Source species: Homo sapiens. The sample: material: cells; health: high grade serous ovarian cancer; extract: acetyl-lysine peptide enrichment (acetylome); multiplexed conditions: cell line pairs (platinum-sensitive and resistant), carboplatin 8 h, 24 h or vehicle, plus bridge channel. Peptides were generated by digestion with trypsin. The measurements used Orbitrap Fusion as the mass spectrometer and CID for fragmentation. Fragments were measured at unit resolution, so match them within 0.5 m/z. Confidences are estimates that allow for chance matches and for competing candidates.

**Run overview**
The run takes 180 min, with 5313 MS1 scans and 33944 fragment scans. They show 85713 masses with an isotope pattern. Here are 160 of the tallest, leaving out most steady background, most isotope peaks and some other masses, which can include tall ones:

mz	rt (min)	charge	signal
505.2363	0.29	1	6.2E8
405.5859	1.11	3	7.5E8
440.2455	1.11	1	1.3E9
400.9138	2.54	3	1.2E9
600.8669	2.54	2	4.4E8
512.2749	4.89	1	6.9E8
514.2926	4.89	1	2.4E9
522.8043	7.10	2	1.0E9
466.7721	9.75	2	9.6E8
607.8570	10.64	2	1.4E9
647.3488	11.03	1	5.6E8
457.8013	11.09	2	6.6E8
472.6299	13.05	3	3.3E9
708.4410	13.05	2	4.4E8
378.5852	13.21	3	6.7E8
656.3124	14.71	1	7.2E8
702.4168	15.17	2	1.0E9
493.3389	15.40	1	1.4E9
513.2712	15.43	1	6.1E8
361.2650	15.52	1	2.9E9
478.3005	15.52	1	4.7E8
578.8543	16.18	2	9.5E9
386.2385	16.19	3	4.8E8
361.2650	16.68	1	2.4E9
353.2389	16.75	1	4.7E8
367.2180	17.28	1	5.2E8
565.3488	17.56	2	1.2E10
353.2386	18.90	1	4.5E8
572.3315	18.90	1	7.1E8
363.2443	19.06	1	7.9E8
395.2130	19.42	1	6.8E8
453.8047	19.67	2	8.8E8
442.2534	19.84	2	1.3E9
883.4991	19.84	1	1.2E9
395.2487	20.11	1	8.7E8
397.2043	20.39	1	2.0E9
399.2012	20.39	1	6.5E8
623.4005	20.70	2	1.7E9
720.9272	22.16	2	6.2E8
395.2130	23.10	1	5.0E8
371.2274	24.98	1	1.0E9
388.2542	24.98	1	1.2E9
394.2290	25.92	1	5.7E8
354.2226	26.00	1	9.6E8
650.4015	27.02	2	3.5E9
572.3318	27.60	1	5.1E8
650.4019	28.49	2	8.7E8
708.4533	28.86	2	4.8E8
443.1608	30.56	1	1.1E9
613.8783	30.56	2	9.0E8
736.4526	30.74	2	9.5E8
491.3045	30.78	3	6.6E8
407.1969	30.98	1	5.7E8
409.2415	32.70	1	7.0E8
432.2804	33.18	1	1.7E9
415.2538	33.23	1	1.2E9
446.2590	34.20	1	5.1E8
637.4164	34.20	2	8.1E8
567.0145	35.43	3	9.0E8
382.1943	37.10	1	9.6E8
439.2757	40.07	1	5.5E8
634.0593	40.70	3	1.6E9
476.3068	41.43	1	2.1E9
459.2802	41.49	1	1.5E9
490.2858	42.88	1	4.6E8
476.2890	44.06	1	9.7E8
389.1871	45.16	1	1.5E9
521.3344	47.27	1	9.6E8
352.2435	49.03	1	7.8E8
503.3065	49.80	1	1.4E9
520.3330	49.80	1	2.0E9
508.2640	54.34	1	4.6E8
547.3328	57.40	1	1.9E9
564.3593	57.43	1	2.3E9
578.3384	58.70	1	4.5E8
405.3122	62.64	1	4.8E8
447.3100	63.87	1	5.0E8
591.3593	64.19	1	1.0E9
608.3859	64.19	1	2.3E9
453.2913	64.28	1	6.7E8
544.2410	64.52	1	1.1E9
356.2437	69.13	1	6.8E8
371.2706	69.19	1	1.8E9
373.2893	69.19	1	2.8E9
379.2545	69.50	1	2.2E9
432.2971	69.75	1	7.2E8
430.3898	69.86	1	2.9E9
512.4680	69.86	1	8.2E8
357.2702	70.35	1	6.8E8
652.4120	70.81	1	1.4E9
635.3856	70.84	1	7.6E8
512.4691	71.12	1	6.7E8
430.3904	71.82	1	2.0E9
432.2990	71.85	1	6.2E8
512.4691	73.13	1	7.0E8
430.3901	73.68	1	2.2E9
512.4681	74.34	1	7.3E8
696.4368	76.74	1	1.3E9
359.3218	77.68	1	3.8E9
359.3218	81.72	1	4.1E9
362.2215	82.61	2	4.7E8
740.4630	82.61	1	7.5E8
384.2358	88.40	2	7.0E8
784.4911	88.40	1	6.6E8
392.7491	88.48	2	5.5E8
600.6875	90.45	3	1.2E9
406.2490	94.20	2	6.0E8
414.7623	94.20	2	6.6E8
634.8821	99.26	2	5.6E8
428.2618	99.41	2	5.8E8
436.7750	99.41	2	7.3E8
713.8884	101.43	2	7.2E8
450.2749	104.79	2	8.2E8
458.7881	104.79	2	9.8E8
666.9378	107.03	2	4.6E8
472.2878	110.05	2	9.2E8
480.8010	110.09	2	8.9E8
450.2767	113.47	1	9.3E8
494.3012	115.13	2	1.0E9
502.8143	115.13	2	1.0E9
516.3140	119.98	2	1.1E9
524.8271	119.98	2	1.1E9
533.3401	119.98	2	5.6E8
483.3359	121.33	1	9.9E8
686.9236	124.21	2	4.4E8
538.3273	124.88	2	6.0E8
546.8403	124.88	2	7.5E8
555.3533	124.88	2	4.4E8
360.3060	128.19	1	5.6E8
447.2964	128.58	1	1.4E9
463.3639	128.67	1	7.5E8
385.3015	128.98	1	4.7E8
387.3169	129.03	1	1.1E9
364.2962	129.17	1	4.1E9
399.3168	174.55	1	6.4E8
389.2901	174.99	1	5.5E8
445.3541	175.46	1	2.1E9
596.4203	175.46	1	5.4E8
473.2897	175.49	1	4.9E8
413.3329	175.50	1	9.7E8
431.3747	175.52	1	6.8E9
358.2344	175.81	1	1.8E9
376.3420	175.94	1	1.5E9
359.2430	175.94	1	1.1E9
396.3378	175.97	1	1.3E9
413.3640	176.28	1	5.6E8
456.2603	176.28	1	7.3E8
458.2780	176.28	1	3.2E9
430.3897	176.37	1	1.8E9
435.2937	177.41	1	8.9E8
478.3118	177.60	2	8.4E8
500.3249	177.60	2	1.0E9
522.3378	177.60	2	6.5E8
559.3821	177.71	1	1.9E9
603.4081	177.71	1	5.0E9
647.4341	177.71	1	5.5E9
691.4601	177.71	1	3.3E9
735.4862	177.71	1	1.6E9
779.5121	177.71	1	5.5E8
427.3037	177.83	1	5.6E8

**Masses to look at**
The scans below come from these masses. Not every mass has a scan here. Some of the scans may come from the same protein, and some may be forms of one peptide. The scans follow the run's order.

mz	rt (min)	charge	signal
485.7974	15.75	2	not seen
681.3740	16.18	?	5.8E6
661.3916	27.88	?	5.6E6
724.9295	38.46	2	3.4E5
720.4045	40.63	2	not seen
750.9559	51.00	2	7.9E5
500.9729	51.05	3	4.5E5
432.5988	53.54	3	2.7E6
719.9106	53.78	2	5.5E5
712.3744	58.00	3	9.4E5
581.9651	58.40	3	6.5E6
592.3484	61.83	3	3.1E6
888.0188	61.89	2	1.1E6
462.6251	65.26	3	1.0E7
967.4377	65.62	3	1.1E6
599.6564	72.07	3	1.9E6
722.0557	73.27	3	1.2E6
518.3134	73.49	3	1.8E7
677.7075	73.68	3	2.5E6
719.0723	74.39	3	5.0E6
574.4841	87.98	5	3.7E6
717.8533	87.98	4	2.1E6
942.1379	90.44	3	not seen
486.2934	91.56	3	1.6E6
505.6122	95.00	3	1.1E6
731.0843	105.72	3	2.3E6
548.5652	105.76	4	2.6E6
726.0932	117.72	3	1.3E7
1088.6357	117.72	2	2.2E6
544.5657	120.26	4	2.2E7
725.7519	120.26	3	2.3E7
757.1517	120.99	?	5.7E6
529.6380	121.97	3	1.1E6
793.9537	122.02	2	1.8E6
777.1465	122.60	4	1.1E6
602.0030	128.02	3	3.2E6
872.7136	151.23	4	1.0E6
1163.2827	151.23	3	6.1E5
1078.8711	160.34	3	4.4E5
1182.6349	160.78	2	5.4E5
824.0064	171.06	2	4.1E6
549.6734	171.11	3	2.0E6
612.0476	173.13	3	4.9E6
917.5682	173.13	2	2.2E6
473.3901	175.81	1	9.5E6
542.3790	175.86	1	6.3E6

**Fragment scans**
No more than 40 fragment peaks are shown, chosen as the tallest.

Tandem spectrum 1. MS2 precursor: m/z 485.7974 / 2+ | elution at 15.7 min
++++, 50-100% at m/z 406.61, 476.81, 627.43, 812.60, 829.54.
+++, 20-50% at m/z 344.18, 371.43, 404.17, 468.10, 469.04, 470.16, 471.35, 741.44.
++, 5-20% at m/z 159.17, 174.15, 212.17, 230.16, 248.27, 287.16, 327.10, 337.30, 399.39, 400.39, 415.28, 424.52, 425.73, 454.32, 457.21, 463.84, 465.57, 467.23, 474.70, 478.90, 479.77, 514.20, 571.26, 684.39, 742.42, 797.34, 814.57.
Peak labels:
571.26 y5
684.39 y6 +L
287.16 b1 +[TMT6plex]-G
400.39 b2 +L
454.32 b3-NH3
476.81 precursor-H2O++
Top candidate: [TMT6plex]-GLALDPR [25%]

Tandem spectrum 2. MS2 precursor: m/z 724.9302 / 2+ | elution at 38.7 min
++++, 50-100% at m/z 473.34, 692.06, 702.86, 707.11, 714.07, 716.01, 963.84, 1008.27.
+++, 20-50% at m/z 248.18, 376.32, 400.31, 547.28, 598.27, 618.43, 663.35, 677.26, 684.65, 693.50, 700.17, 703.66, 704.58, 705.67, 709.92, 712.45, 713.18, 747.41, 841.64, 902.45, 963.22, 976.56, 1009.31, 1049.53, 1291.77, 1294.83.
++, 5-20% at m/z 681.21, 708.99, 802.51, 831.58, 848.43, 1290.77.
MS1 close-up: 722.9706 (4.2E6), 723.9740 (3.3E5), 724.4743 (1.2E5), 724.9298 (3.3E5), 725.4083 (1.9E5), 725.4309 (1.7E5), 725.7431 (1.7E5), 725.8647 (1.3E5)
Peak labels:
376.32 y1 +K[TMT6plex]
473.34 y2 +P
831.58 y5 +ETQ
902.45 y6 +A
1049.53 y7 +F
400.31 b1 +[TMT6plex]-K[Acetyl]
547.28 b2 +F
618.43 b3 +A
747.41 b4 +E
848.43 b5 +T
976.56 b6 +Q
716.01 precursor-H2O++
Top candidate: [TMT6plex]-K[Acetyl]FAETQPK[TMT6plex] [99%]

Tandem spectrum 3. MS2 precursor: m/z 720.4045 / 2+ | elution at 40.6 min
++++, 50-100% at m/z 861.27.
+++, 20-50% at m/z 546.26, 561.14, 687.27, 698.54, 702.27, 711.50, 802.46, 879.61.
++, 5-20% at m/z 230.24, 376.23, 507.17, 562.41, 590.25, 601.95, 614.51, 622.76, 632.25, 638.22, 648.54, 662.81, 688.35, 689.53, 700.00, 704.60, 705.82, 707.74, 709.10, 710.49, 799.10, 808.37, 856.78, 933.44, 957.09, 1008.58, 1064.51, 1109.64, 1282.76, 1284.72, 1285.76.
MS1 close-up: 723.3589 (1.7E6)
Peak labels:
376.23 y1 +K[TMT6plex]
507.17 y2 +M
638.22 y3 +M
808.37 y4 +K[Acetyl]
879.61 y5 +A
1008.58 y6 +E
1109.64 y7 +T
561.14 b3 +[TMT6plex]-TTE
632.25 b4 +A
802.46 b5 +K[Acetyl]
933.44 b6 +M
1064.51 b7 +M
546.26 y7-H2O++
711.50 precursor-H2O++
Top candidate: [TMT6plex]-TTEAK[Acetyl]MMK[TMT6plex] [99%]

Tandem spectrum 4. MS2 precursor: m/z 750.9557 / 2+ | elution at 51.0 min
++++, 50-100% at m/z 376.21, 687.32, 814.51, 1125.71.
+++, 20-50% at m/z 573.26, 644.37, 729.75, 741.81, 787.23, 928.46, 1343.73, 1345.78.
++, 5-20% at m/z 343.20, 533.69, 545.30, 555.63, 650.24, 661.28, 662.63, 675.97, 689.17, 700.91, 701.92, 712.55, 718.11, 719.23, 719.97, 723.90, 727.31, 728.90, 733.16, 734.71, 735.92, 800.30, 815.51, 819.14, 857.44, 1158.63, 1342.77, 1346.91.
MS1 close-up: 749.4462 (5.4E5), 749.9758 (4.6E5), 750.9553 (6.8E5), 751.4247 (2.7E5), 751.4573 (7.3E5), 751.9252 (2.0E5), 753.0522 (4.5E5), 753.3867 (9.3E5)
Peak labels:
376.21 y1 +K[TMT6plex]
687.32 y4 +PVD
857.44 y5 +K[Acetyl]
928.46 y6 +A
1158.63 y8 +TE
343.20 b1 +[TMT6plex]-L
573.26 b3 +TE
644.37 b4 +A
814.51 b5 +K[Acetyl]
1125.71 b8 +PVD
545.30 a3
741.81 precursor-H2O++
815.51 b5 M+1
Top candidate: [TMT6plex]-LTEAK[Acetyl]PVDK[TMT6plex] [99%]

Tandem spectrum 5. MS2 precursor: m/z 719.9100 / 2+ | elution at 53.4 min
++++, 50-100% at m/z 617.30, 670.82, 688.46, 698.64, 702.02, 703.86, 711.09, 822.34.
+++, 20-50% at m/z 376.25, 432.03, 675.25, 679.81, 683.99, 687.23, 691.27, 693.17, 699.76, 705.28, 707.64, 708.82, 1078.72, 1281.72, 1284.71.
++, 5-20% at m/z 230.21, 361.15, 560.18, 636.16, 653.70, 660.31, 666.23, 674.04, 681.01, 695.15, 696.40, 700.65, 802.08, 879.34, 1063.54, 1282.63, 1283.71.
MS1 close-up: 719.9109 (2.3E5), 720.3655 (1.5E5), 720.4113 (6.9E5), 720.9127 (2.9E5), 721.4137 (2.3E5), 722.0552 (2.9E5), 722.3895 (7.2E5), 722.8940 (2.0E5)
Peak labels:
376.25 y1 +K[TMT6plex]
617.30 y3 +AK[Acetyl]
879.34 y5 +FD
1078.72 y7 +AQ
361.15 b1 +[TMT6plex]-M
432.03 b2 +A
560.18 b3 +Q
822.34 b5 +FD
1063.54 b7 +AK[Acetyl]
711.09 precursor-H2O++
Top candidate: [TMT6plex]-MAQFDAK[Acetyl]K[TMT6plex] [99%]

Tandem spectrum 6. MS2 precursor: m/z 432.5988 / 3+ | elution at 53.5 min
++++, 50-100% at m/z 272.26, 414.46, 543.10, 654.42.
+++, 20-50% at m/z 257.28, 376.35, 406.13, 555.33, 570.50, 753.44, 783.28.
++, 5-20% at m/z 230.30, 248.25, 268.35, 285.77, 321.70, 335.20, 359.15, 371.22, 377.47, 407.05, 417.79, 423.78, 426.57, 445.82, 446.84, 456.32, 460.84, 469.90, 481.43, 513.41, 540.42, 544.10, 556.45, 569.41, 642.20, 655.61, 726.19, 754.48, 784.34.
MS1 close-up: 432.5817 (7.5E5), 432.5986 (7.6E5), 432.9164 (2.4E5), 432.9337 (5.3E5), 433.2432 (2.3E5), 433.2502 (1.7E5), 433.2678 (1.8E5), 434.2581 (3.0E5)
Peak labels:
335.20 y2 +C[Carbamidomethyl]R
406.13 y3 +A
543.10 y4 +H
272.26 y4++
642.20 y5 +V
321.70 y5++
371.22 y6++ +V
456.32 b2 +[TMT6plex]-LI
555.33 b3 +V
654.42 b4 +V
753.44 b5 +V
445.82 b6++ +H
481.43 b7++ +A
426.57 precursor-H2O+++
407.05 y3 M+1
544.10 y4 M+1
556.45 b3 M+1
655.61 b4 M+1
754.48 b5 M+1
Top candidate: [TMT6plex]-LIVVVHAC[Carbamidomethyl]R [99%]

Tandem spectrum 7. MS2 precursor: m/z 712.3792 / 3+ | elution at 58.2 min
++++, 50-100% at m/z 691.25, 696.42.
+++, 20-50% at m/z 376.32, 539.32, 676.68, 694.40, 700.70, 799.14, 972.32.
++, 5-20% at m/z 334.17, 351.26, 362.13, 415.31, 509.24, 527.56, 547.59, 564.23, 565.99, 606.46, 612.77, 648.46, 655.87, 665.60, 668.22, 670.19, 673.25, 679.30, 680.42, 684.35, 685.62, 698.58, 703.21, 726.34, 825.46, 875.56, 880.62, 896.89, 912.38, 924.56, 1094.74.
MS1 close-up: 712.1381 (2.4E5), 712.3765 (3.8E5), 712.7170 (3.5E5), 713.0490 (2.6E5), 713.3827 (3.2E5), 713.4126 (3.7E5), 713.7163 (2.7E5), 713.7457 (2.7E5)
Peak labels:
376.32 y1 +K[TMT6plex]
539.32 y2 +Y
912.38 y5 +DEE
606.46 y7++ +K[Acetyl]E
655.87 y8++ +V
415.31 b2 +[TMT6plex]-GQ
726.34 b5 +PDV
825.46 b6 +V
924.56 b7 +V
1094.74 b8 +K[Acetyl]
612.77 b9++ +E
670.19 b10++ +D
799.14 b12++ +EE
880.62 b13++ +Y
696.42 y9-H2O++
Top candidate: [TMT6plex]-GQPDVVVK[Acetyl]EDEEYK[TMT6plex] [99%]

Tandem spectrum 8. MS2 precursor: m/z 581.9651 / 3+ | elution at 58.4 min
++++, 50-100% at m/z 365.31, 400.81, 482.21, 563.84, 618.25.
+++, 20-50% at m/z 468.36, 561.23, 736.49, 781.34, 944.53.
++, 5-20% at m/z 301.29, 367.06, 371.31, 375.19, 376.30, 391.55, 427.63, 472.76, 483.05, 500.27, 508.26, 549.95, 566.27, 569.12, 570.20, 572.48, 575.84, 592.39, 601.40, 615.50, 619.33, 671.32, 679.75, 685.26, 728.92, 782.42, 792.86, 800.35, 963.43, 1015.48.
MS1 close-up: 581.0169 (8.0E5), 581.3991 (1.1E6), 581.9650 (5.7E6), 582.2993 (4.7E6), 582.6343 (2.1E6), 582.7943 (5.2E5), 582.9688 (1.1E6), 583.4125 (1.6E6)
Peak labels:
375.19 y3 +SLR
561.23 y4 +W
618.25 y5 +G
781.34 y6 +Y
944.53 y7 +Y
472.76 y7++
1015.48 y8 +A
508.26 y8++
572.48 y9++ +Q
367.06 b1 +[TMT6plex]-H
301.29 b3++ +YA
365.31 b4++ +Q
800.35 b5 +A
400.81 b5++
963.43 b6 +Y
482.21 b6++
563.84 b7++ +Y
592.39 b8++ +G
685.26 b9++ +W
728.92 b10++ +S
619.33 y5 M+1
782.42 y6 M+1
Top candidate: [TMT6plex]-HYAQAYYGWSLR [99%]

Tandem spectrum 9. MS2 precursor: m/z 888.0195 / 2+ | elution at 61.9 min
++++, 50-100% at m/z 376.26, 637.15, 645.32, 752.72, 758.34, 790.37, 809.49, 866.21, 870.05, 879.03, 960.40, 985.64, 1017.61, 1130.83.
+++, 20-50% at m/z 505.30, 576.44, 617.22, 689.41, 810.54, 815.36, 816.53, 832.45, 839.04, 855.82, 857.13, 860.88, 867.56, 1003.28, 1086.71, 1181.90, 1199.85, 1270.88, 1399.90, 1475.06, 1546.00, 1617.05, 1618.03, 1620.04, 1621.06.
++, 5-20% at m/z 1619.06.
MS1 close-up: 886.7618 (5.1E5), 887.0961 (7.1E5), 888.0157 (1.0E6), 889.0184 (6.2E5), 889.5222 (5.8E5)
Peak labels:
376.26 y1 +K[TMT6plex]
505.30 y2 +E
576.44 y3 +A
689.41 y4 +L
790.37 y5 +T
960.40 y6 +K[Acetyl]
1017.61 y7 +G
1130.83 y8 +I
1475.06 y12
645.32 b5
758.34 b6 +I
815.36 b7 +G
985.64 b8 +K[Acetyl]
1086.71 b9 +T
1199.85 b10 +L
1270.88 b11 +A
1399.90 b12 +E
1181.90 b10-H2O
617.22 a5
879.03 precursor-H2O++
Top candidate: [TMT6plex]-AGGTEIGK[Acetyl]TLAEK[TMT6plex] [99%]

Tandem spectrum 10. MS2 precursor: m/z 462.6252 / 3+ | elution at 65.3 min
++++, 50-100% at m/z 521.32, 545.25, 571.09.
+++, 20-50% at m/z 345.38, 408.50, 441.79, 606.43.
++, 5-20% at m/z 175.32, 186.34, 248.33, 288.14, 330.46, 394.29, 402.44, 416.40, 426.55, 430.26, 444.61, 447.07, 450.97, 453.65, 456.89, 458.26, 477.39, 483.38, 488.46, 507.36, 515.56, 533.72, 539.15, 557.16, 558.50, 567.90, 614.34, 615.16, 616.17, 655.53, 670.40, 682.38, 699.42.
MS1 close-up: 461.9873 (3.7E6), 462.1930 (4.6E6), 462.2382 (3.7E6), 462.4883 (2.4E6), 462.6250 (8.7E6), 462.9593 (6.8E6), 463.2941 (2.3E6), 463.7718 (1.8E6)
Peak labels:
175.32 y1 +R
345.38 y3 +VA
458.26 y4 +I
699.42 y6 +QL
408.50 b5++
521.32 b7++ +LI
571.09 b8++ +V
606.43 b9++ +A
456.89 precursor-H2O+++
Top candidate: [TMT6plex]-RGMIQLIVAR [99%]

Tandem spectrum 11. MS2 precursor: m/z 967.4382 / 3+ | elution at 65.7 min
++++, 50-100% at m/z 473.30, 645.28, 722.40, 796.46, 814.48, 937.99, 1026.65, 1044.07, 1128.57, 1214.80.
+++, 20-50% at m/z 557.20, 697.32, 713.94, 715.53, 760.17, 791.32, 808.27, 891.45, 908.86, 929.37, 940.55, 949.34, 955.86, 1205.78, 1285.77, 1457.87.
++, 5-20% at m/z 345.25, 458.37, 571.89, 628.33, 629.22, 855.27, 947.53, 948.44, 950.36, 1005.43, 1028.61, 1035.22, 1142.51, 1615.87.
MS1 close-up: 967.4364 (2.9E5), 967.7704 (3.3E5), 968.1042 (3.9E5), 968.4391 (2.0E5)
Peak labels:
473.30 y4
645.28 y6 +GD
760.17 y7 +D
891.45 y8 +M
1028.61 y9 +H
1142.51 y10 +N
571.89 y10++
722.40 y13++ +GED
1615.87 y15 +GD
808.27 y15++
937.99 y17++ +MQ
1044.07 y19++ +PD
345.25 b1 +[TMT6plex]-D
458.37 b2 +L
557.20 b3 +V
715.53 b5 +AS
814.48 b6 +V
1026.65 b8 +PD
1285.77 b10 +MQ
1457.87 b12 +GD
1005.43 b17++
1128.57 b19++ +MD
1214.80 b21++ +GD
1035.22 y19-H2O++
697.32 b5-H2O
796.46 b6-H2O
1205.78 b21-H2O++
628.33 b4 or y6-NH3
Top candidate: [TMT6plex]-DLVASVPDMQGDGEDNHMDGDK[Acetyl]GAR [99%]

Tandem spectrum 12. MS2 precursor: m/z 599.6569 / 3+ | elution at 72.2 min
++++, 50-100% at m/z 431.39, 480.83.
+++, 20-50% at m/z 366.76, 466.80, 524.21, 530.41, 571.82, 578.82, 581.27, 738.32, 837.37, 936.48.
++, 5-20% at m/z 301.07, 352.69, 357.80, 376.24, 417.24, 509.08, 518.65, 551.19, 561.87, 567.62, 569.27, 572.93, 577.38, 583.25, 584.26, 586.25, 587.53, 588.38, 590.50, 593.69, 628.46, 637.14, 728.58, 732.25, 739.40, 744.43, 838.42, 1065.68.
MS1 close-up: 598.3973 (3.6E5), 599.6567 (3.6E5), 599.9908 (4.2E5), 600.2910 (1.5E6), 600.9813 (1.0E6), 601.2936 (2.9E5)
Peak labels:
524.21 y3 +WYR
738.32 y5 +TL
837.37 y6 +V
936.48 y7 +V
732.25 b4
366.76 b4++
431.39 b5++ +E
480.83 b6++ +V
530.41 b7++ +V
581.27 b8++ +T
571.82 b8-H2O++
628.46 b9-H2O++
637.14 b9++ or y4
593.69 precursor-H2O+++
739.40 y5 M+1
838.42 y6 M+1
Top candidate: [TMT6plex]-TYTHEVVTLWYR [99%]

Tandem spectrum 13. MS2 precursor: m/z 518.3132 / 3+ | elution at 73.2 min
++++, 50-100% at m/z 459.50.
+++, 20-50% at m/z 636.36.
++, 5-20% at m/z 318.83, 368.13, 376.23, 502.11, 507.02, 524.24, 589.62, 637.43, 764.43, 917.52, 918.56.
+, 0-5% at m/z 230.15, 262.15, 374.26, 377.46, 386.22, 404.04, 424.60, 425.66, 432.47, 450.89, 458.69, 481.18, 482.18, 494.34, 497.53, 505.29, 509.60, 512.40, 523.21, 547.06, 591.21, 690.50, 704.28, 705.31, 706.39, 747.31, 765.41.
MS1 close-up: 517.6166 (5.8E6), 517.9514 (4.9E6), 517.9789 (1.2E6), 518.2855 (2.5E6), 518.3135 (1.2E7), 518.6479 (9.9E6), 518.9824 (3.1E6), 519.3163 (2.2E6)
Peak labels:
376.23 y1 +K[TMT6plex]
523.21 y2 +F
636.36 y3 +I
318.83 y3++
404.04 y4++ +K[Acetyl]
432.47 y5++ +G
917.52 b6
459.50 b6++
589.62 b8++ +IF
637.43 y3 M+1
918.56 b6 M+1
Top candidate: [TMT6plex]-AFNQGK[Acetyl]IFK[TMT6plex] [99%]

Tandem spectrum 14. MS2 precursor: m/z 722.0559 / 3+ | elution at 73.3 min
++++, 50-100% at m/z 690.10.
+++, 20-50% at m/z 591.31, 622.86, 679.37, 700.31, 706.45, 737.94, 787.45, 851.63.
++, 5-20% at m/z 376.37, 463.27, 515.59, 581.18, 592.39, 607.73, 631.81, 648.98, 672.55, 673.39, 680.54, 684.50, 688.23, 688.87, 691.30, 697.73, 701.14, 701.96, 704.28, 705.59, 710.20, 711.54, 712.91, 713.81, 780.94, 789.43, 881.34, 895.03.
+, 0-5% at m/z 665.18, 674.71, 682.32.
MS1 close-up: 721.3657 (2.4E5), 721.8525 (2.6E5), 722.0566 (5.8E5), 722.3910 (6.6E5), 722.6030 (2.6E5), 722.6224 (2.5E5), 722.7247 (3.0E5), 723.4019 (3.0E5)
Peak labels:
376.37 y1 +K[TMT6plex]
463.27 y2 +S
591.31 y3 +Q
789.43 y5 +VV
581.18 b7++
631.81 b8++ +T
688.23 b9++ +L
737.94 b10++ +V
787.45 b11++ +V
851.63 b12++ +Q
895.03 b13++ +S
622.86 b8-H2O++
679.37 b9-H2O++
Top candidate: [TMT6plex]-YYSSHYMTLVVQSK[TMT6plex] [99%]

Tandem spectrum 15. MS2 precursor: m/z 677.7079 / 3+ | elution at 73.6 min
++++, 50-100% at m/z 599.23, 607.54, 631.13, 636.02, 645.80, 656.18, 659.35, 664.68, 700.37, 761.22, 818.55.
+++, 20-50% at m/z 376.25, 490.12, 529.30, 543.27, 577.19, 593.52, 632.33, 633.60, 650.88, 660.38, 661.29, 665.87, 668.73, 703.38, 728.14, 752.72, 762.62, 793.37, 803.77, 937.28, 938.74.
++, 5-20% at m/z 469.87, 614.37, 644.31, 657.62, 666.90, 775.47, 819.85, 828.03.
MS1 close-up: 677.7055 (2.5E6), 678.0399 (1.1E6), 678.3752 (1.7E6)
Peak labels:
376.25 y1 +K[TMT6plex]
490.12 y2 +N
577.19 y3 +S
761.22 y5 +PS
818.55 y6 +G
775.47 b4
469.87 b5++ +Y
543.27 b6++ +F
607.54 b7++ +Q
636.02 b8++ +G
728.14 b10++ +PS
644.31 b3-H2O
762.62 b11-H2O++
Top candidate: [TMT6plex]-RFELYFQGPSSNK[TMT6plex] [99%]

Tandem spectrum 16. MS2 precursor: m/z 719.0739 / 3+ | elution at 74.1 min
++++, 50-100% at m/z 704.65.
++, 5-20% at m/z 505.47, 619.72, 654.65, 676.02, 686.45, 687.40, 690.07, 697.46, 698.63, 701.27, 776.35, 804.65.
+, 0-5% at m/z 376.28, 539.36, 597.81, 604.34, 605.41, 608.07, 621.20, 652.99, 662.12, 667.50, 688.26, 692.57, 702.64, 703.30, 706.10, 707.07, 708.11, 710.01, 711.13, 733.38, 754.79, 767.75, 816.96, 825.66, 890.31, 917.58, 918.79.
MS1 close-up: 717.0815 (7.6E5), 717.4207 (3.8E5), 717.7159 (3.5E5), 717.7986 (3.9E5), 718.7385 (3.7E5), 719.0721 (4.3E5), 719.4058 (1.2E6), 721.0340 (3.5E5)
Peak labels: none
Top candidate: unknown

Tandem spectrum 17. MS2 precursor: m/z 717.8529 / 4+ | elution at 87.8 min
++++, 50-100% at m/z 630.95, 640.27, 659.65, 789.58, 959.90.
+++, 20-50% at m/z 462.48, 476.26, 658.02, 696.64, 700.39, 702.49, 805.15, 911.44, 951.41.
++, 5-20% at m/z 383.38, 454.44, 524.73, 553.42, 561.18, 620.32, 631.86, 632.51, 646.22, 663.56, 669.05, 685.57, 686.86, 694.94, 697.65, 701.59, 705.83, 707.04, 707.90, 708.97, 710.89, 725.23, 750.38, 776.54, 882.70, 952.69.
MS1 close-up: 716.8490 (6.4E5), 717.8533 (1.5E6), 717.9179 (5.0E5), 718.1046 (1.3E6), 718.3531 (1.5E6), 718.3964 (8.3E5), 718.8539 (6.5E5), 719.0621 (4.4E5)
Peak labels:
630.95 y11++
659.65 y12++ +G
725.23 y13++ +M
789.58 y14++ +E
882.70 y15++ +W
959.90 y17++ +PG
640.27 y17+++
561.18 b3 +[TMT6plex]-HGH
383.38 b5++ +FG
951.41 b6 +W
476.26 b6++
524.73 b7++ +P
553.42 b8++ +G
646.22 b9++ +W
710.89 b10++ +E
776.54 b11++ +M
805.15 b12++ +G
Top candidate: [TMT6plex]-HGHFGWPGWEMGPPGNWSPRPPR [99%]

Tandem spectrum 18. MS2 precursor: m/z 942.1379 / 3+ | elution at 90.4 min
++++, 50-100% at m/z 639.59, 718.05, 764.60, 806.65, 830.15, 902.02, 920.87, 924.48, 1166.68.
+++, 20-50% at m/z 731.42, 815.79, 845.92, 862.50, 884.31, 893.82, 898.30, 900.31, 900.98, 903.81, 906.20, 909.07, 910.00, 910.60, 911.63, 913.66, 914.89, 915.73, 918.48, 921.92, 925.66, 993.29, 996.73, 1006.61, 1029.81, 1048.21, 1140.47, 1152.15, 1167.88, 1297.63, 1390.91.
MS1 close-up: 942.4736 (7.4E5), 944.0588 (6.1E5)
Peak labels:
862.50 y6
1166.68 y9 +GSC[Carbamidomethyl]
1297.63 y10 +M
718.05 y11++ +H
731.42 b5
639.59 b9++
1390.91 b10 +I
764.60 b11++ +H
830.15 b12++ +M
902.02 b14++ +GS
Top candidate: [TMT6plex]-DGLTDVYNK[Acetyl]IHMGSC[Carbamidomethyl]AENTAK[TMT6plex] [90%]

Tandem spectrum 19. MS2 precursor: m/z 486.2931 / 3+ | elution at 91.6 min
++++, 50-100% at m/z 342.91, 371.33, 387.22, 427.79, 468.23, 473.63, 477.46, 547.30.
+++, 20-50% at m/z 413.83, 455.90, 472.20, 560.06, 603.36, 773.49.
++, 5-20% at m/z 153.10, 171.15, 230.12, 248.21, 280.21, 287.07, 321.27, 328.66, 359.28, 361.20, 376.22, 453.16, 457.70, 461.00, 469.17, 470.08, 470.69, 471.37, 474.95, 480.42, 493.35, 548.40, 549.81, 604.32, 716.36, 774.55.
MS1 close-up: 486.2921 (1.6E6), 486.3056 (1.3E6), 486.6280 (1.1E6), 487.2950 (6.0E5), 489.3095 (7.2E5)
Peak labels:
359.28 y3 +LAR
472.20 y4 +I
603.36 y5 +M
716.36 y6 +L
773.49 y7 +G
387.22 y7++
455.90 y8++ +H
361.20 y10+++ +VA
547.30 b3 +[TMT6plex]-FVA
342.91 b4++ +H
371.33 b5++ +G
427.79 b6++ +L
493.35 b7++ +M
549.81 b8++ +I
480.42 precursor-H2O+++
548.40 b3 M+1
604.32 y5 M+1
774.55 y7 M+1
Top candidate: [TMT6plex]-FVAHGLMILAR [99%]

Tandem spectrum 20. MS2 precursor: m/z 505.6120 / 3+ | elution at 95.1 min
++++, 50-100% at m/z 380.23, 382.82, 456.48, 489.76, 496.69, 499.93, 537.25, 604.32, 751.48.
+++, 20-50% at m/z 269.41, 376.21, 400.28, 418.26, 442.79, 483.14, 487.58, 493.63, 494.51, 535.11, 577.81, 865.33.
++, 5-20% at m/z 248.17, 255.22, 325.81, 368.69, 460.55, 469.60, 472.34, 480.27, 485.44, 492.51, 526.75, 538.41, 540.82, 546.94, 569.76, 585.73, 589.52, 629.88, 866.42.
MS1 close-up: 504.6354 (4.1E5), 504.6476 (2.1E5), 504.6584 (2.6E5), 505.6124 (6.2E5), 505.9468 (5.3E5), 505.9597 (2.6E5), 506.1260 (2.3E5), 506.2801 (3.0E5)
Peak labels:
418.26 y3 +GWR
604.32 y4 +W
751.48 y5 +F
376.21 y5++
865.33 y6 +N
489.76 y7++ +L
400.28 b2 +[TMT6plex]-VA
537.25 b3 +H
269.41 b3++
325.81 b4++ +L
382.82 b5++ +N
456.48 b6++ +F
577.81 b8++ +WG
499.93 precursor-H2O+++
538.41 b3 M+1
866.42 y6 M+1
Top candidate: [TMT6plex]-VAHLNFWGWR [99%]

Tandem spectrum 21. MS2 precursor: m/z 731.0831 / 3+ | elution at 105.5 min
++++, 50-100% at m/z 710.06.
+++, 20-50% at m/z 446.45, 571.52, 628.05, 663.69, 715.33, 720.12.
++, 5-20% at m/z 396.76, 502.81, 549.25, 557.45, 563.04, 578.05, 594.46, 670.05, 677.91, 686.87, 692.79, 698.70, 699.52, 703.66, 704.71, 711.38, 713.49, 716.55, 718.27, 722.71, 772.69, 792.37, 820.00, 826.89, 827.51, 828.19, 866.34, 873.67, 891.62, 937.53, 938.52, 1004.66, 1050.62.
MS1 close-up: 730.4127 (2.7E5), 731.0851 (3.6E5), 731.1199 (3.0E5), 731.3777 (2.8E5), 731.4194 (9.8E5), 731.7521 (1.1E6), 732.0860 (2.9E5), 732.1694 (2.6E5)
Peak labels:
549.25 y5
866.34 y8 +AM[Oxidation]V
937.53 y9 +A
1050.62 y10 +L
594.46 y11++ +H
792.37 b5
891.62 b6 +V
446.45 b6++
1004.66 b7 +I
502.81 b7++
571.52 b8++ +H
628.05 b9++ +L
663.69 b10++ +A
772.69 b12++ +AM[Oxidation]
873.67 b6-H2O
938.52 y9 M+1
Top candidate: [TMT6plex]-VQPTHVIHLAAM[Oxidation]VGGLFR [99%]

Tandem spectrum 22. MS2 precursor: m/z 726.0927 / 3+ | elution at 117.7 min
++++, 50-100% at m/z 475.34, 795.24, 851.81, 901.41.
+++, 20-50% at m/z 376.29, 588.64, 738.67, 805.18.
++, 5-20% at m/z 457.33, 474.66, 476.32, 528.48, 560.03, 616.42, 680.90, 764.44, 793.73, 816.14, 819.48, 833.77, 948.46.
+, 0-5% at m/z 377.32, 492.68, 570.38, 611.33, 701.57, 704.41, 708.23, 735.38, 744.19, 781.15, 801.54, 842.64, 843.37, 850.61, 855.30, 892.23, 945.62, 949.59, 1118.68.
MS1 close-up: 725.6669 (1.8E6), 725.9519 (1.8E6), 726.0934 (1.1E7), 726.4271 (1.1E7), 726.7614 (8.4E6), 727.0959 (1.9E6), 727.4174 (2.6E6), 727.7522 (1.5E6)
Peak labels:
376.29 y1 +K[TMT6plex]
588.64 y3 +IV
701.57 y4 +L
735.38 b5
948.46 b8 +GGV
1118.68 b9 +K[Acetyl]
560.03 b9++
616.42 b10++ +L
680.90 b11++ +E
738.67 b12++ +D
795.24 b13++ +L
901.41 b15++ +IV
570.38 y3-H2O
764.44 a6
475.34 y2 or b3
851.81 y13++ or b14++
377.32 y1 M+1
949.59 b8 M+1
Top candidate: [TMT6plex]-GSTPYGGVK[Acetyl]LEDLIVK[TMT6plex] [99%]

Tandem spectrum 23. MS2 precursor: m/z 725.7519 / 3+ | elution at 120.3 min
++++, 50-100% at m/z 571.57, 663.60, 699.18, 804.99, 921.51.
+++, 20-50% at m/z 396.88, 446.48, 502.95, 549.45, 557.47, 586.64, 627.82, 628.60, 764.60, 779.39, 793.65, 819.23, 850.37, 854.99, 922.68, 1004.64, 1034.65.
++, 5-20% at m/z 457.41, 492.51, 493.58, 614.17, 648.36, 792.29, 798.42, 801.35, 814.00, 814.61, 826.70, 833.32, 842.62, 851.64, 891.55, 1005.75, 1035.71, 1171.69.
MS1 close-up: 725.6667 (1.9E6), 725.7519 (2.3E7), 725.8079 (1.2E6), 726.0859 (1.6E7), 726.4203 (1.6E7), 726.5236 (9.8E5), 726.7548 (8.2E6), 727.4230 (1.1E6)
Relative to scan 21, the neutral mass is about 15.99 Da lighter. Recurring here: that scan's b6, b6++, b7, b7++, b8++, b9++, b10++ and y5. Moved by the same mass, divided by the ion's charge: scan 21's b12++ to 764.60, y8 to 850.37, y9 to 921.51, y10 to 1034.65, y11++ to 586.64.
Peak labels:
492.51 y4
549.45 y5 +G
648.36 y6 +V
779.39 y7 +M
850.37 y8 +A
921.51 y9 +A
1034.65 y10 +L
1171.69 y11 +H
586.64 y11++
457.41 b2 +[TMT6plex]-VQ
792.29 b5 +PTH
396.88 b5++
891.55 b6 +V
446.48 b6++
1004.64 b7 +I
502.95 b7++
571.57 b8++ +H
627.82 b9++ +L
663.60 b10++ +A
699.18 b11++ +A
764.60 b12++ +M
814.00 b13++ +V
842.62 b14++ +G
804.99 b13-H2O++
922.68 y9 M+1
1005.75 b7 M+1
1035.71 y10 M+1
Top candidate: [TMT6plex]-VQPTHVIHLAAMVGGLFR [99%]

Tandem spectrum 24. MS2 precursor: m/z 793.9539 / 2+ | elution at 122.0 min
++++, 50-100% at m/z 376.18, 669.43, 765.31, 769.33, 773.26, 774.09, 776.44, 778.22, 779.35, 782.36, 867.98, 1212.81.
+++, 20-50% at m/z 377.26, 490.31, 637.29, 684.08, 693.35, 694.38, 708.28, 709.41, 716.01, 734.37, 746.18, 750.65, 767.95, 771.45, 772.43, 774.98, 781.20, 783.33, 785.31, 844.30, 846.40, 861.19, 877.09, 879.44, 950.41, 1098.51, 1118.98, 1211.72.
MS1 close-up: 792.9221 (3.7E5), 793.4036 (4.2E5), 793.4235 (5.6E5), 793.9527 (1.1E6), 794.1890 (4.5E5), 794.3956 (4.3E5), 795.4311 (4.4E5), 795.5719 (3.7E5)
Peak labels:
376.18 y1 +K[TMT6plex]
693.35 y4 +MAD
879.44 y6 +SV
950.41 y7 +A
490.31 b2 +[TMT6plex]-FL
637.29 b3 +F
708.28 b4 +A
1211.72 b9
785.31 precursor-H2O++
Top candidate: [TMT6plex]-FLFASVMADK[TMT6plex] [99%]

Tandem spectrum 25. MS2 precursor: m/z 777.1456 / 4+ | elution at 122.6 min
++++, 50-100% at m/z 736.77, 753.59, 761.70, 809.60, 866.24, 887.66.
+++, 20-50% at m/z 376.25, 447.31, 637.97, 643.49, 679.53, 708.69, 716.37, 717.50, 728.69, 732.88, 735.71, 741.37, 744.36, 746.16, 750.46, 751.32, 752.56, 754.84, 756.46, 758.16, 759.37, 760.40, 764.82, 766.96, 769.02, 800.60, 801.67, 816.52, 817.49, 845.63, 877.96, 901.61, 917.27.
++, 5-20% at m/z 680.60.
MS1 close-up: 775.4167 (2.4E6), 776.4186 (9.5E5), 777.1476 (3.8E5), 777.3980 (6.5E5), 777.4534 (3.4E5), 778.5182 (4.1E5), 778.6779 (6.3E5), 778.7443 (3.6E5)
Peak labels:
376.25 y1 +K[TMT6plex]
447.31 y2 +A
643.49 y9++
752.56 y11++ +SM
717.50 b5
816.52 b6 +V
917.27 b7 +T
679.53 b12-H2O++
901.61 b16-H2O++
Top candidate: [TMT6plex]-DGDVTVTNDGATILSMMDVDHQIAK[TMT6plex] isolated at M+1 [60%]; else [TMT6plex]-DGDVTVTN[Deamidated]DGATILSMMDVDHQIAK[TMT6plex] [5%]

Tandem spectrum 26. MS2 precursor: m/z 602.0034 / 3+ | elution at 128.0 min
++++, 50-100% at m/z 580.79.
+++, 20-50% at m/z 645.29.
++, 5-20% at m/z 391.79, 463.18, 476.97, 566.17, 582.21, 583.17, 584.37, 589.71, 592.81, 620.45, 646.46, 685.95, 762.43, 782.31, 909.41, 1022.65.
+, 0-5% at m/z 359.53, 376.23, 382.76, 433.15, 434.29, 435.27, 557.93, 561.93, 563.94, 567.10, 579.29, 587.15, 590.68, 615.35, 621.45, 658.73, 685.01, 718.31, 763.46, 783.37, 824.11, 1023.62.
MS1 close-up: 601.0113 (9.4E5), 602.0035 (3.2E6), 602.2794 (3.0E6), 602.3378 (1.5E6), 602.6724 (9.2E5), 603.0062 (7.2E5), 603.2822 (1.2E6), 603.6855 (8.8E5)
Peak labels:
435.27 y3 +M[Oxidation]IR
645.29 y5 +PL
782.31 y6 +H
391.79 y6++
615.35 b3 +[TMT6plex]-WAQ
762.43 b4 +F
909.41 b5 +F
1022.65 b6 +I
580.79 b7++ +H
646.46 y5 M+1
763.46 b4 M+1
783.37 y6 M+1
1023.62 b6 M+1
Top candidate: [TMT6plex]-WAQFFIHPLM[Oxidation]IR [98%]

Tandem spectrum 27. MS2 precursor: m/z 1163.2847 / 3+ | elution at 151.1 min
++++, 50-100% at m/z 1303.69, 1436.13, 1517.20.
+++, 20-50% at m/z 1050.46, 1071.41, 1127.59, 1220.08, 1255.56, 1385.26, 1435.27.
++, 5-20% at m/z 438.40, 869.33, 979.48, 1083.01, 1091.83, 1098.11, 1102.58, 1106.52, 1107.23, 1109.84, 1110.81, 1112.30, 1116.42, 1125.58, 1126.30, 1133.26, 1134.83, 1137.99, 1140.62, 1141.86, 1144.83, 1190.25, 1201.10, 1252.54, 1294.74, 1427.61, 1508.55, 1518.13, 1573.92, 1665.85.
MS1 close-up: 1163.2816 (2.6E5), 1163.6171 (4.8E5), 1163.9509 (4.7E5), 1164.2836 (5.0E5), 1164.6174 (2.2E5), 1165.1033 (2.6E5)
Peak labels:
979.48 y9
1050.46 y10 +A
1133.26 y18++
1190.25 y19++ +N
1303.69 y21++ +PE
869.33 y21+++
1435.27 y23++ +TY
1517.20 y24++ +Y
1083.01 y26+++ +TL
1071.41 b16++
1106.52 b17++ +A
1220.08 b19++ +LI
1255.56 b20++ +A
1436.13 b23++ +AQY
1508.55 b25++ +SG
Top candidate: [Acetyl]-AAGTLYTYPENWRAFK[TMT6plex]ALIAAQYSGAQVR [90%]

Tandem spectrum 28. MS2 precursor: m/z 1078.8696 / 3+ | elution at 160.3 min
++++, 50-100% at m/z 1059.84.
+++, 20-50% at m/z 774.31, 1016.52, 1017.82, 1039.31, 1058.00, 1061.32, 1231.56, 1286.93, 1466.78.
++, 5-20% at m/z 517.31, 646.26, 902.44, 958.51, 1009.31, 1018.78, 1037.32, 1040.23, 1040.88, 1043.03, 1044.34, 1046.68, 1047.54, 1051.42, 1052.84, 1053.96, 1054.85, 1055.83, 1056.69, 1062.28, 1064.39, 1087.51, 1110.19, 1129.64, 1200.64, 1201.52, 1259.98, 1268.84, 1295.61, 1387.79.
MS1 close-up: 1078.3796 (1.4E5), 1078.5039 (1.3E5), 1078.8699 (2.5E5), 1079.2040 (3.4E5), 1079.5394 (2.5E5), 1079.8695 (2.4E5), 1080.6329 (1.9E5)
Peak labels:
517.31 y4
646.26 y5 +E
774.31 y7 +GA
902.44 y8 +Q
1016.52 y9 +N
1087.51 y10 +A
1200.64 y11 +I
958.51 b6
1387.79 b10
1110.19 b19++
1259.98 b22++ or y24-H2O++
1295.61 b23++ or y25-H2O++
Top candidate: [TMT6plex]-SYFAFLQTVTGSGMSEVIANQGAENVER [90%]

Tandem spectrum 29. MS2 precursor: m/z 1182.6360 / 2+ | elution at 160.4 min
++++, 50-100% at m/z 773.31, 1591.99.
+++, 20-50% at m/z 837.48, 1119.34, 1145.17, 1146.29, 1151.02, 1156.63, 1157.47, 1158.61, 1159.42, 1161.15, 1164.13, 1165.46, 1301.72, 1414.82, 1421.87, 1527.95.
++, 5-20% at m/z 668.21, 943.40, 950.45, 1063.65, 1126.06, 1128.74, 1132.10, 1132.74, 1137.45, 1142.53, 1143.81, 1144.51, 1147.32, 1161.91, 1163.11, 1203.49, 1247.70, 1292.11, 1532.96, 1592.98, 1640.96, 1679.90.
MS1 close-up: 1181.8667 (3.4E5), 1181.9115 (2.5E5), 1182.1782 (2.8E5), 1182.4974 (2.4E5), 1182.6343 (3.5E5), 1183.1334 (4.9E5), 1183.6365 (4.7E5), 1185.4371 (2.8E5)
Peak labels:
837.48 y7
950.45 y8 +I
1063.65 y9 +L
1247.70 y11 +AL
668.21 y12++ +S
1421.87 y13 +S
1591.99 y15 +GL
773.31 b5
943.40 b7 +GL
1301.72 b11
1414.82 b12 +L
1527.95 b13 +I
1640.96 b14 +L
1592.98 y15 M+1
Top candidate: [TMT6plex]-DQANDGLSSALLILYLDSAR [90%]

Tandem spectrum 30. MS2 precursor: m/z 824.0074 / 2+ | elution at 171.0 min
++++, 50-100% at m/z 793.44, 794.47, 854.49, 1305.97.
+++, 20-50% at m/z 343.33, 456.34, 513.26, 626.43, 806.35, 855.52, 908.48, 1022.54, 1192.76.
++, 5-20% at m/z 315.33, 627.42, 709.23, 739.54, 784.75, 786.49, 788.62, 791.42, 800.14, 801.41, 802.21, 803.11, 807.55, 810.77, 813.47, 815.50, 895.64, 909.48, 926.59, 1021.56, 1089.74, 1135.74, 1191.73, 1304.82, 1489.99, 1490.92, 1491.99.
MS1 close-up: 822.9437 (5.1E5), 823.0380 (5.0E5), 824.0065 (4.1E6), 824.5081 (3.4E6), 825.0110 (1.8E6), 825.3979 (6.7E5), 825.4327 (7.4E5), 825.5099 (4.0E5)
Peak labels:
793.44 y6
908.48 y7 +D
1021.56 y8 +L
1191.73 y10 +GL
1304.82 y11 +L
343.33 b1 +[TMT6plex]-I
456.34 b2 +L
513.26 b3 +G
626.43 b4 +L
739.54 b5 +L
854.49 b6 +D
315.33 a1
627.42 b4 M+1
794.47 y6 M+1
909.48 y7 M+1
Top candidate: [TMT6plex]-ILGLLDAYLK[Acetyl]TR [99%]

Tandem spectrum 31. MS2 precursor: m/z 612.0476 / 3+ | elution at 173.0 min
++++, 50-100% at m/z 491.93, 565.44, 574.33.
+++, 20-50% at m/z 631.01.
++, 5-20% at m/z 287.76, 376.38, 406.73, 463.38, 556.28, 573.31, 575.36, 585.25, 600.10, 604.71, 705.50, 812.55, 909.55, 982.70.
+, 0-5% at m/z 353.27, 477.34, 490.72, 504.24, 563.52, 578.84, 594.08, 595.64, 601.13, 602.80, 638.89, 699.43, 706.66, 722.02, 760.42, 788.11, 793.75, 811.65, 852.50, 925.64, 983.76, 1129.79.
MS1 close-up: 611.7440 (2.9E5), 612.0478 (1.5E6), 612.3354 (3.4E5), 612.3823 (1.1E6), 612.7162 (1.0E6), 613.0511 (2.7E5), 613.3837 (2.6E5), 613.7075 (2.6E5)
Peak labels:
376.38 y1 +K[TMT6plex]
477.34 y2 +T
574.33 y3 +P
287.76 y3++
705.50 y4 +M
353.27 y4++
852.50 y5 +F
909.55 y6 +G
699.43 b5
812.55 b6 +I
406.73 b6++
925.64 b7 +I
463.38 b7++
982.70 b8 +G
491.93 b8++
1129.79 b9 +F
565.44 b9++
631.01 b10++ +M
575.36 y3 M+1
706.66 y4 M+1
983.76 b8 M+1
Top candidate: [TMT6plex]-TALLAIIGFMPTK[TMT6plex] [99%]

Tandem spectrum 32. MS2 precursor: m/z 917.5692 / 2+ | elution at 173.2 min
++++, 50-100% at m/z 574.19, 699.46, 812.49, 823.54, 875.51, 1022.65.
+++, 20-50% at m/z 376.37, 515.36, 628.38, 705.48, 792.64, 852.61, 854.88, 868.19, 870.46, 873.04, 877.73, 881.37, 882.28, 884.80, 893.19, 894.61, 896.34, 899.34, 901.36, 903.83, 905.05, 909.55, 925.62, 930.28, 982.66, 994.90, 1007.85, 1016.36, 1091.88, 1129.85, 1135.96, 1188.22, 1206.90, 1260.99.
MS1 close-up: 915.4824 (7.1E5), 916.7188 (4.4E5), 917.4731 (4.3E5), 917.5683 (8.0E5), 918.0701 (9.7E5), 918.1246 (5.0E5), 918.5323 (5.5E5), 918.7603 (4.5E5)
The same neutral mass as scan 31, in a different charge state and at about the same time. Shared peaks include scan 31's b7, b8, b9, y1, y3, y4, y5 and y6.
Peak labels:
376.37 y1 +K[TMT6plex]
574.19 y3 +PT
705.48 y4 +M
852.61 y5 +F
909.55 y6 +G
1022.65 y7 +I
1135.96 y8 +I
1206.90 y9 +A
515.36 b3 +[TMT6plex]-TAL
628.38 b4 +L
699.46 b5 +A
812.49 b6 +I
925.62 b7 +I
982.66 b8 +G
1129.85 b9 +F
1260.99 b10 +M
Top candidate: [TMT6plex]-TALLAIIGFMPTK[TMT6plex] [99%]

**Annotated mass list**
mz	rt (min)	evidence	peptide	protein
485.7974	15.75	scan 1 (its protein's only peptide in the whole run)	[TMT6plex]-GLALDPR (only a guess)	LRP2, if the peptide is right (rests on one peptide)
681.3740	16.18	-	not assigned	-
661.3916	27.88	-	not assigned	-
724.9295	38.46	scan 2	[TMT6plex]-K[Acetyl]FAETQPK[TMT6plex]	EEF1G
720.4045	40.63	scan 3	[TMT6plex]-TTEAK[Acetyl]MMK[TMT6plex]	ZRANB2
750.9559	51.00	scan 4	[TMT6plex]-LTEAK[Acetyl]PVDK[TMT6plex]	MRPL12
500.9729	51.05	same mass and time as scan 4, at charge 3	[TMT6plex]-LTEAK[Acetyl]PVDK[TMT6plex]	MRPL12
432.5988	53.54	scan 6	[TMT6plex]-LIVVVHAC[Carbamidomethyl]R	ESYT2
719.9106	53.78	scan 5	[TMT6plex]-MAQFDAK[Acetyl]K[TMT6plex]	EEF1G
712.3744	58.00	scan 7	[TMT6plex]-GQPDVVVK[Acetyl]EDEEYK[TMT6plex]	ACAT1
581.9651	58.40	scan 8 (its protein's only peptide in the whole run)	[TMT6plex]-HYAQAYYGWSLR	EEF1AKMT4 (rests on one peptide)
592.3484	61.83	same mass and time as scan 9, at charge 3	[TMT6plex]-AGGTEIGK[Acetyl]TLAEK[TMT6plex]	ZRANB2
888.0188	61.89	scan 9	[TMT6plex]-AGGTEIGK[Acetyl]TLAEK[TMT6plex]	ZRANB2
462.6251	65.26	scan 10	[TMT6plex]-RGMIQLIVAR	PARD3
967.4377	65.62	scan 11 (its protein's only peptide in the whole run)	[TMT6plex]-DLVASVPDMQGDGEDNHMDGDK[Acetyl]GAR	DRAP1 (rests on one peptide)
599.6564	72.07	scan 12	[TMT6plex]-TYTHEVVTLWYR	CDK2 (or a close relative)
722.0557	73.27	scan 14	[TMT6plex]-YYSSHYMTLVVQSK[TMT6plex]	NRDC
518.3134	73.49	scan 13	[TMT6plex]-AFNQGK[Acetyl]IFK[TMT6plex]	EEF1G
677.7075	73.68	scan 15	[TMT6plex]-RFELYFQGPSSNK[TMT6plex]	MCM7
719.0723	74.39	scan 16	not assigned	-
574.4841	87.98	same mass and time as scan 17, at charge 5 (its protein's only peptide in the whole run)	[TMT6plex]-HGHFGWPGWEMGPPGNWSPRPPR	SQSTM1 (rests on one peptide)
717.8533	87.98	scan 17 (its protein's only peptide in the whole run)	[TMT6plex]-HGHFGWPGWEMGPPGNWSPRPPR	SQSTM1 (rests on one peptide)
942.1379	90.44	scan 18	[TMT6plex]-DGLTDVYNK[Acetyl]IHMGSC[Carbamidomethyl]AENTAK[TMT6plex]	ACAT1
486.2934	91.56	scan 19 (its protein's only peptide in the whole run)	[TMT6plex]-FVAHGLMILAR	TOP3A (rests on one peptide)
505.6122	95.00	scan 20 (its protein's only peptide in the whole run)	[TMT6plex]-VAHLNFWGWR	TMEM186 (rests on one peptide)
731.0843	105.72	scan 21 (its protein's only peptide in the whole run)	[TMT6plex]-VQPTHVIHLAAM[Oxidation]VGGLFR	GFUS (rests on one peptide)
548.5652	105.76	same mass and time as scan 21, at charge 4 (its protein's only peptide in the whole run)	[TMT6plex]-VQPTHVIHLAAM[Oxidation]VGGLFR	GFUS (rests on one peptide)
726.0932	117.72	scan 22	[TMT6plex]-GSTPYGGVK[Acetyl]LEDLIVK[TMT6plex]	ACAT1
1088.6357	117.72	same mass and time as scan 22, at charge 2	[TMT6plex]-GSTPYGGVK[Acetyl]LEDLIVK[TMT6plex]	ACAT1
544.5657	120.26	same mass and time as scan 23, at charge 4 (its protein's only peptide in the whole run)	[TMT6plex]-VQPTHVIHLAAMVGGLFR	GFUS (rests on one peptide)
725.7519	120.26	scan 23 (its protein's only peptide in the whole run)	[TMT6plex]-VQPTHVIHLAAMVGGLFR	GFUS (rests on one peptide)
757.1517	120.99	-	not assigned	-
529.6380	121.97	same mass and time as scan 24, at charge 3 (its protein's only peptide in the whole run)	[TMT6plex]-FLFASVMADK[TMT6plex]	SORT1 (rests on one peptide)
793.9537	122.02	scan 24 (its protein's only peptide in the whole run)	[TMT6plex]-FLFASVMADK[TMT6plex]	SORT1 (rests on one peptide)
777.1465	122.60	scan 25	[TMT6plex]-DGDVTVTNDGATILSMMDVDHQIAK[TMT6plex] isolated at M+1 (uncertain)	CCT5, if the peptide is right
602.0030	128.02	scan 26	[TMT6plex]-WAQFFIHPLM[Oxidation]IR	NRDC
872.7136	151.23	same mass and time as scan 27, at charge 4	[Acetyl]-AAGTLYTYPENWRAFK[TMT6plex]ALIAAQYSGAQVR	EEF1G
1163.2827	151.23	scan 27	[Acetyl]-AAGTLYTYPENWRAFK[TMT6plex]ALIAAQYSGAQVR	EEF1G
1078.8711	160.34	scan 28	[TMT6plex]-SYFAFLQTVTGSGMSEVIANQGAENVER	XPOT
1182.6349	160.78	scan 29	[TMT6plex]-DQANDGLSSALLILYLDSAR	ESYT2
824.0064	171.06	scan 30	[TMT6plex]-ILGLLDAYLK[Acetyl]TR	EEF1G
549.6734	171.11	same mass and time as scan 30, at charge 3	[TMT6plex]-ILGLLDAYLK[Acetyl]TR	EEF1G
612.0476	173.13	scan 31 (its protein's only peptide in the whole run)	[TMT6plex]-TALLAIIGFMPTK[TMT6plex]	UBE2J1 (rests on one peptide)
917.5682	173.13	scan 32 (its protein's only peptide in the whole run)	[TMT6plex]-TALLAIIGFMPTK[TMT6plex]	UBE2J1 (rests on one peptide)
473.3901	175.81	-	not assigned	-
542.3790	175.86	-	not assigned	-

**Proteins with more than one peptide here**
- Scans 2, 5, 13, 27 and 30: 5 peptides of Elongation factor 1-gamma (EEF1G, P26641). These scans cover residues 2-30, 138-149, 213-227 and 429-437 of its 437 residues.
- Scans 3 and 9: 2 peptides of Zinc finger Ran-binding domain-containing protein 2 (ZRANB2, O95218). These scans cover residues 39-59 of its 330 residues.
- Scans 6 and 29: 2 peptides of Extended synaptotagmin-2 (ESYT2, A0FGR8). These scans cover residues 527-546 and 803-811 of its 921 residues.
- Scans 7, 18 and 22: 3 peptides of Acetyl-CoA acetyltransferase, mitochondrial (ACAT1, P24752). These scans cover residues 166-202 and 244-257 of its 427 residues.
- Scans 14 and 26: 2 peptides of Nardilysin (NRDC, O43847). These scans cover residues 290-301 and 373-386 of its 1151 residues.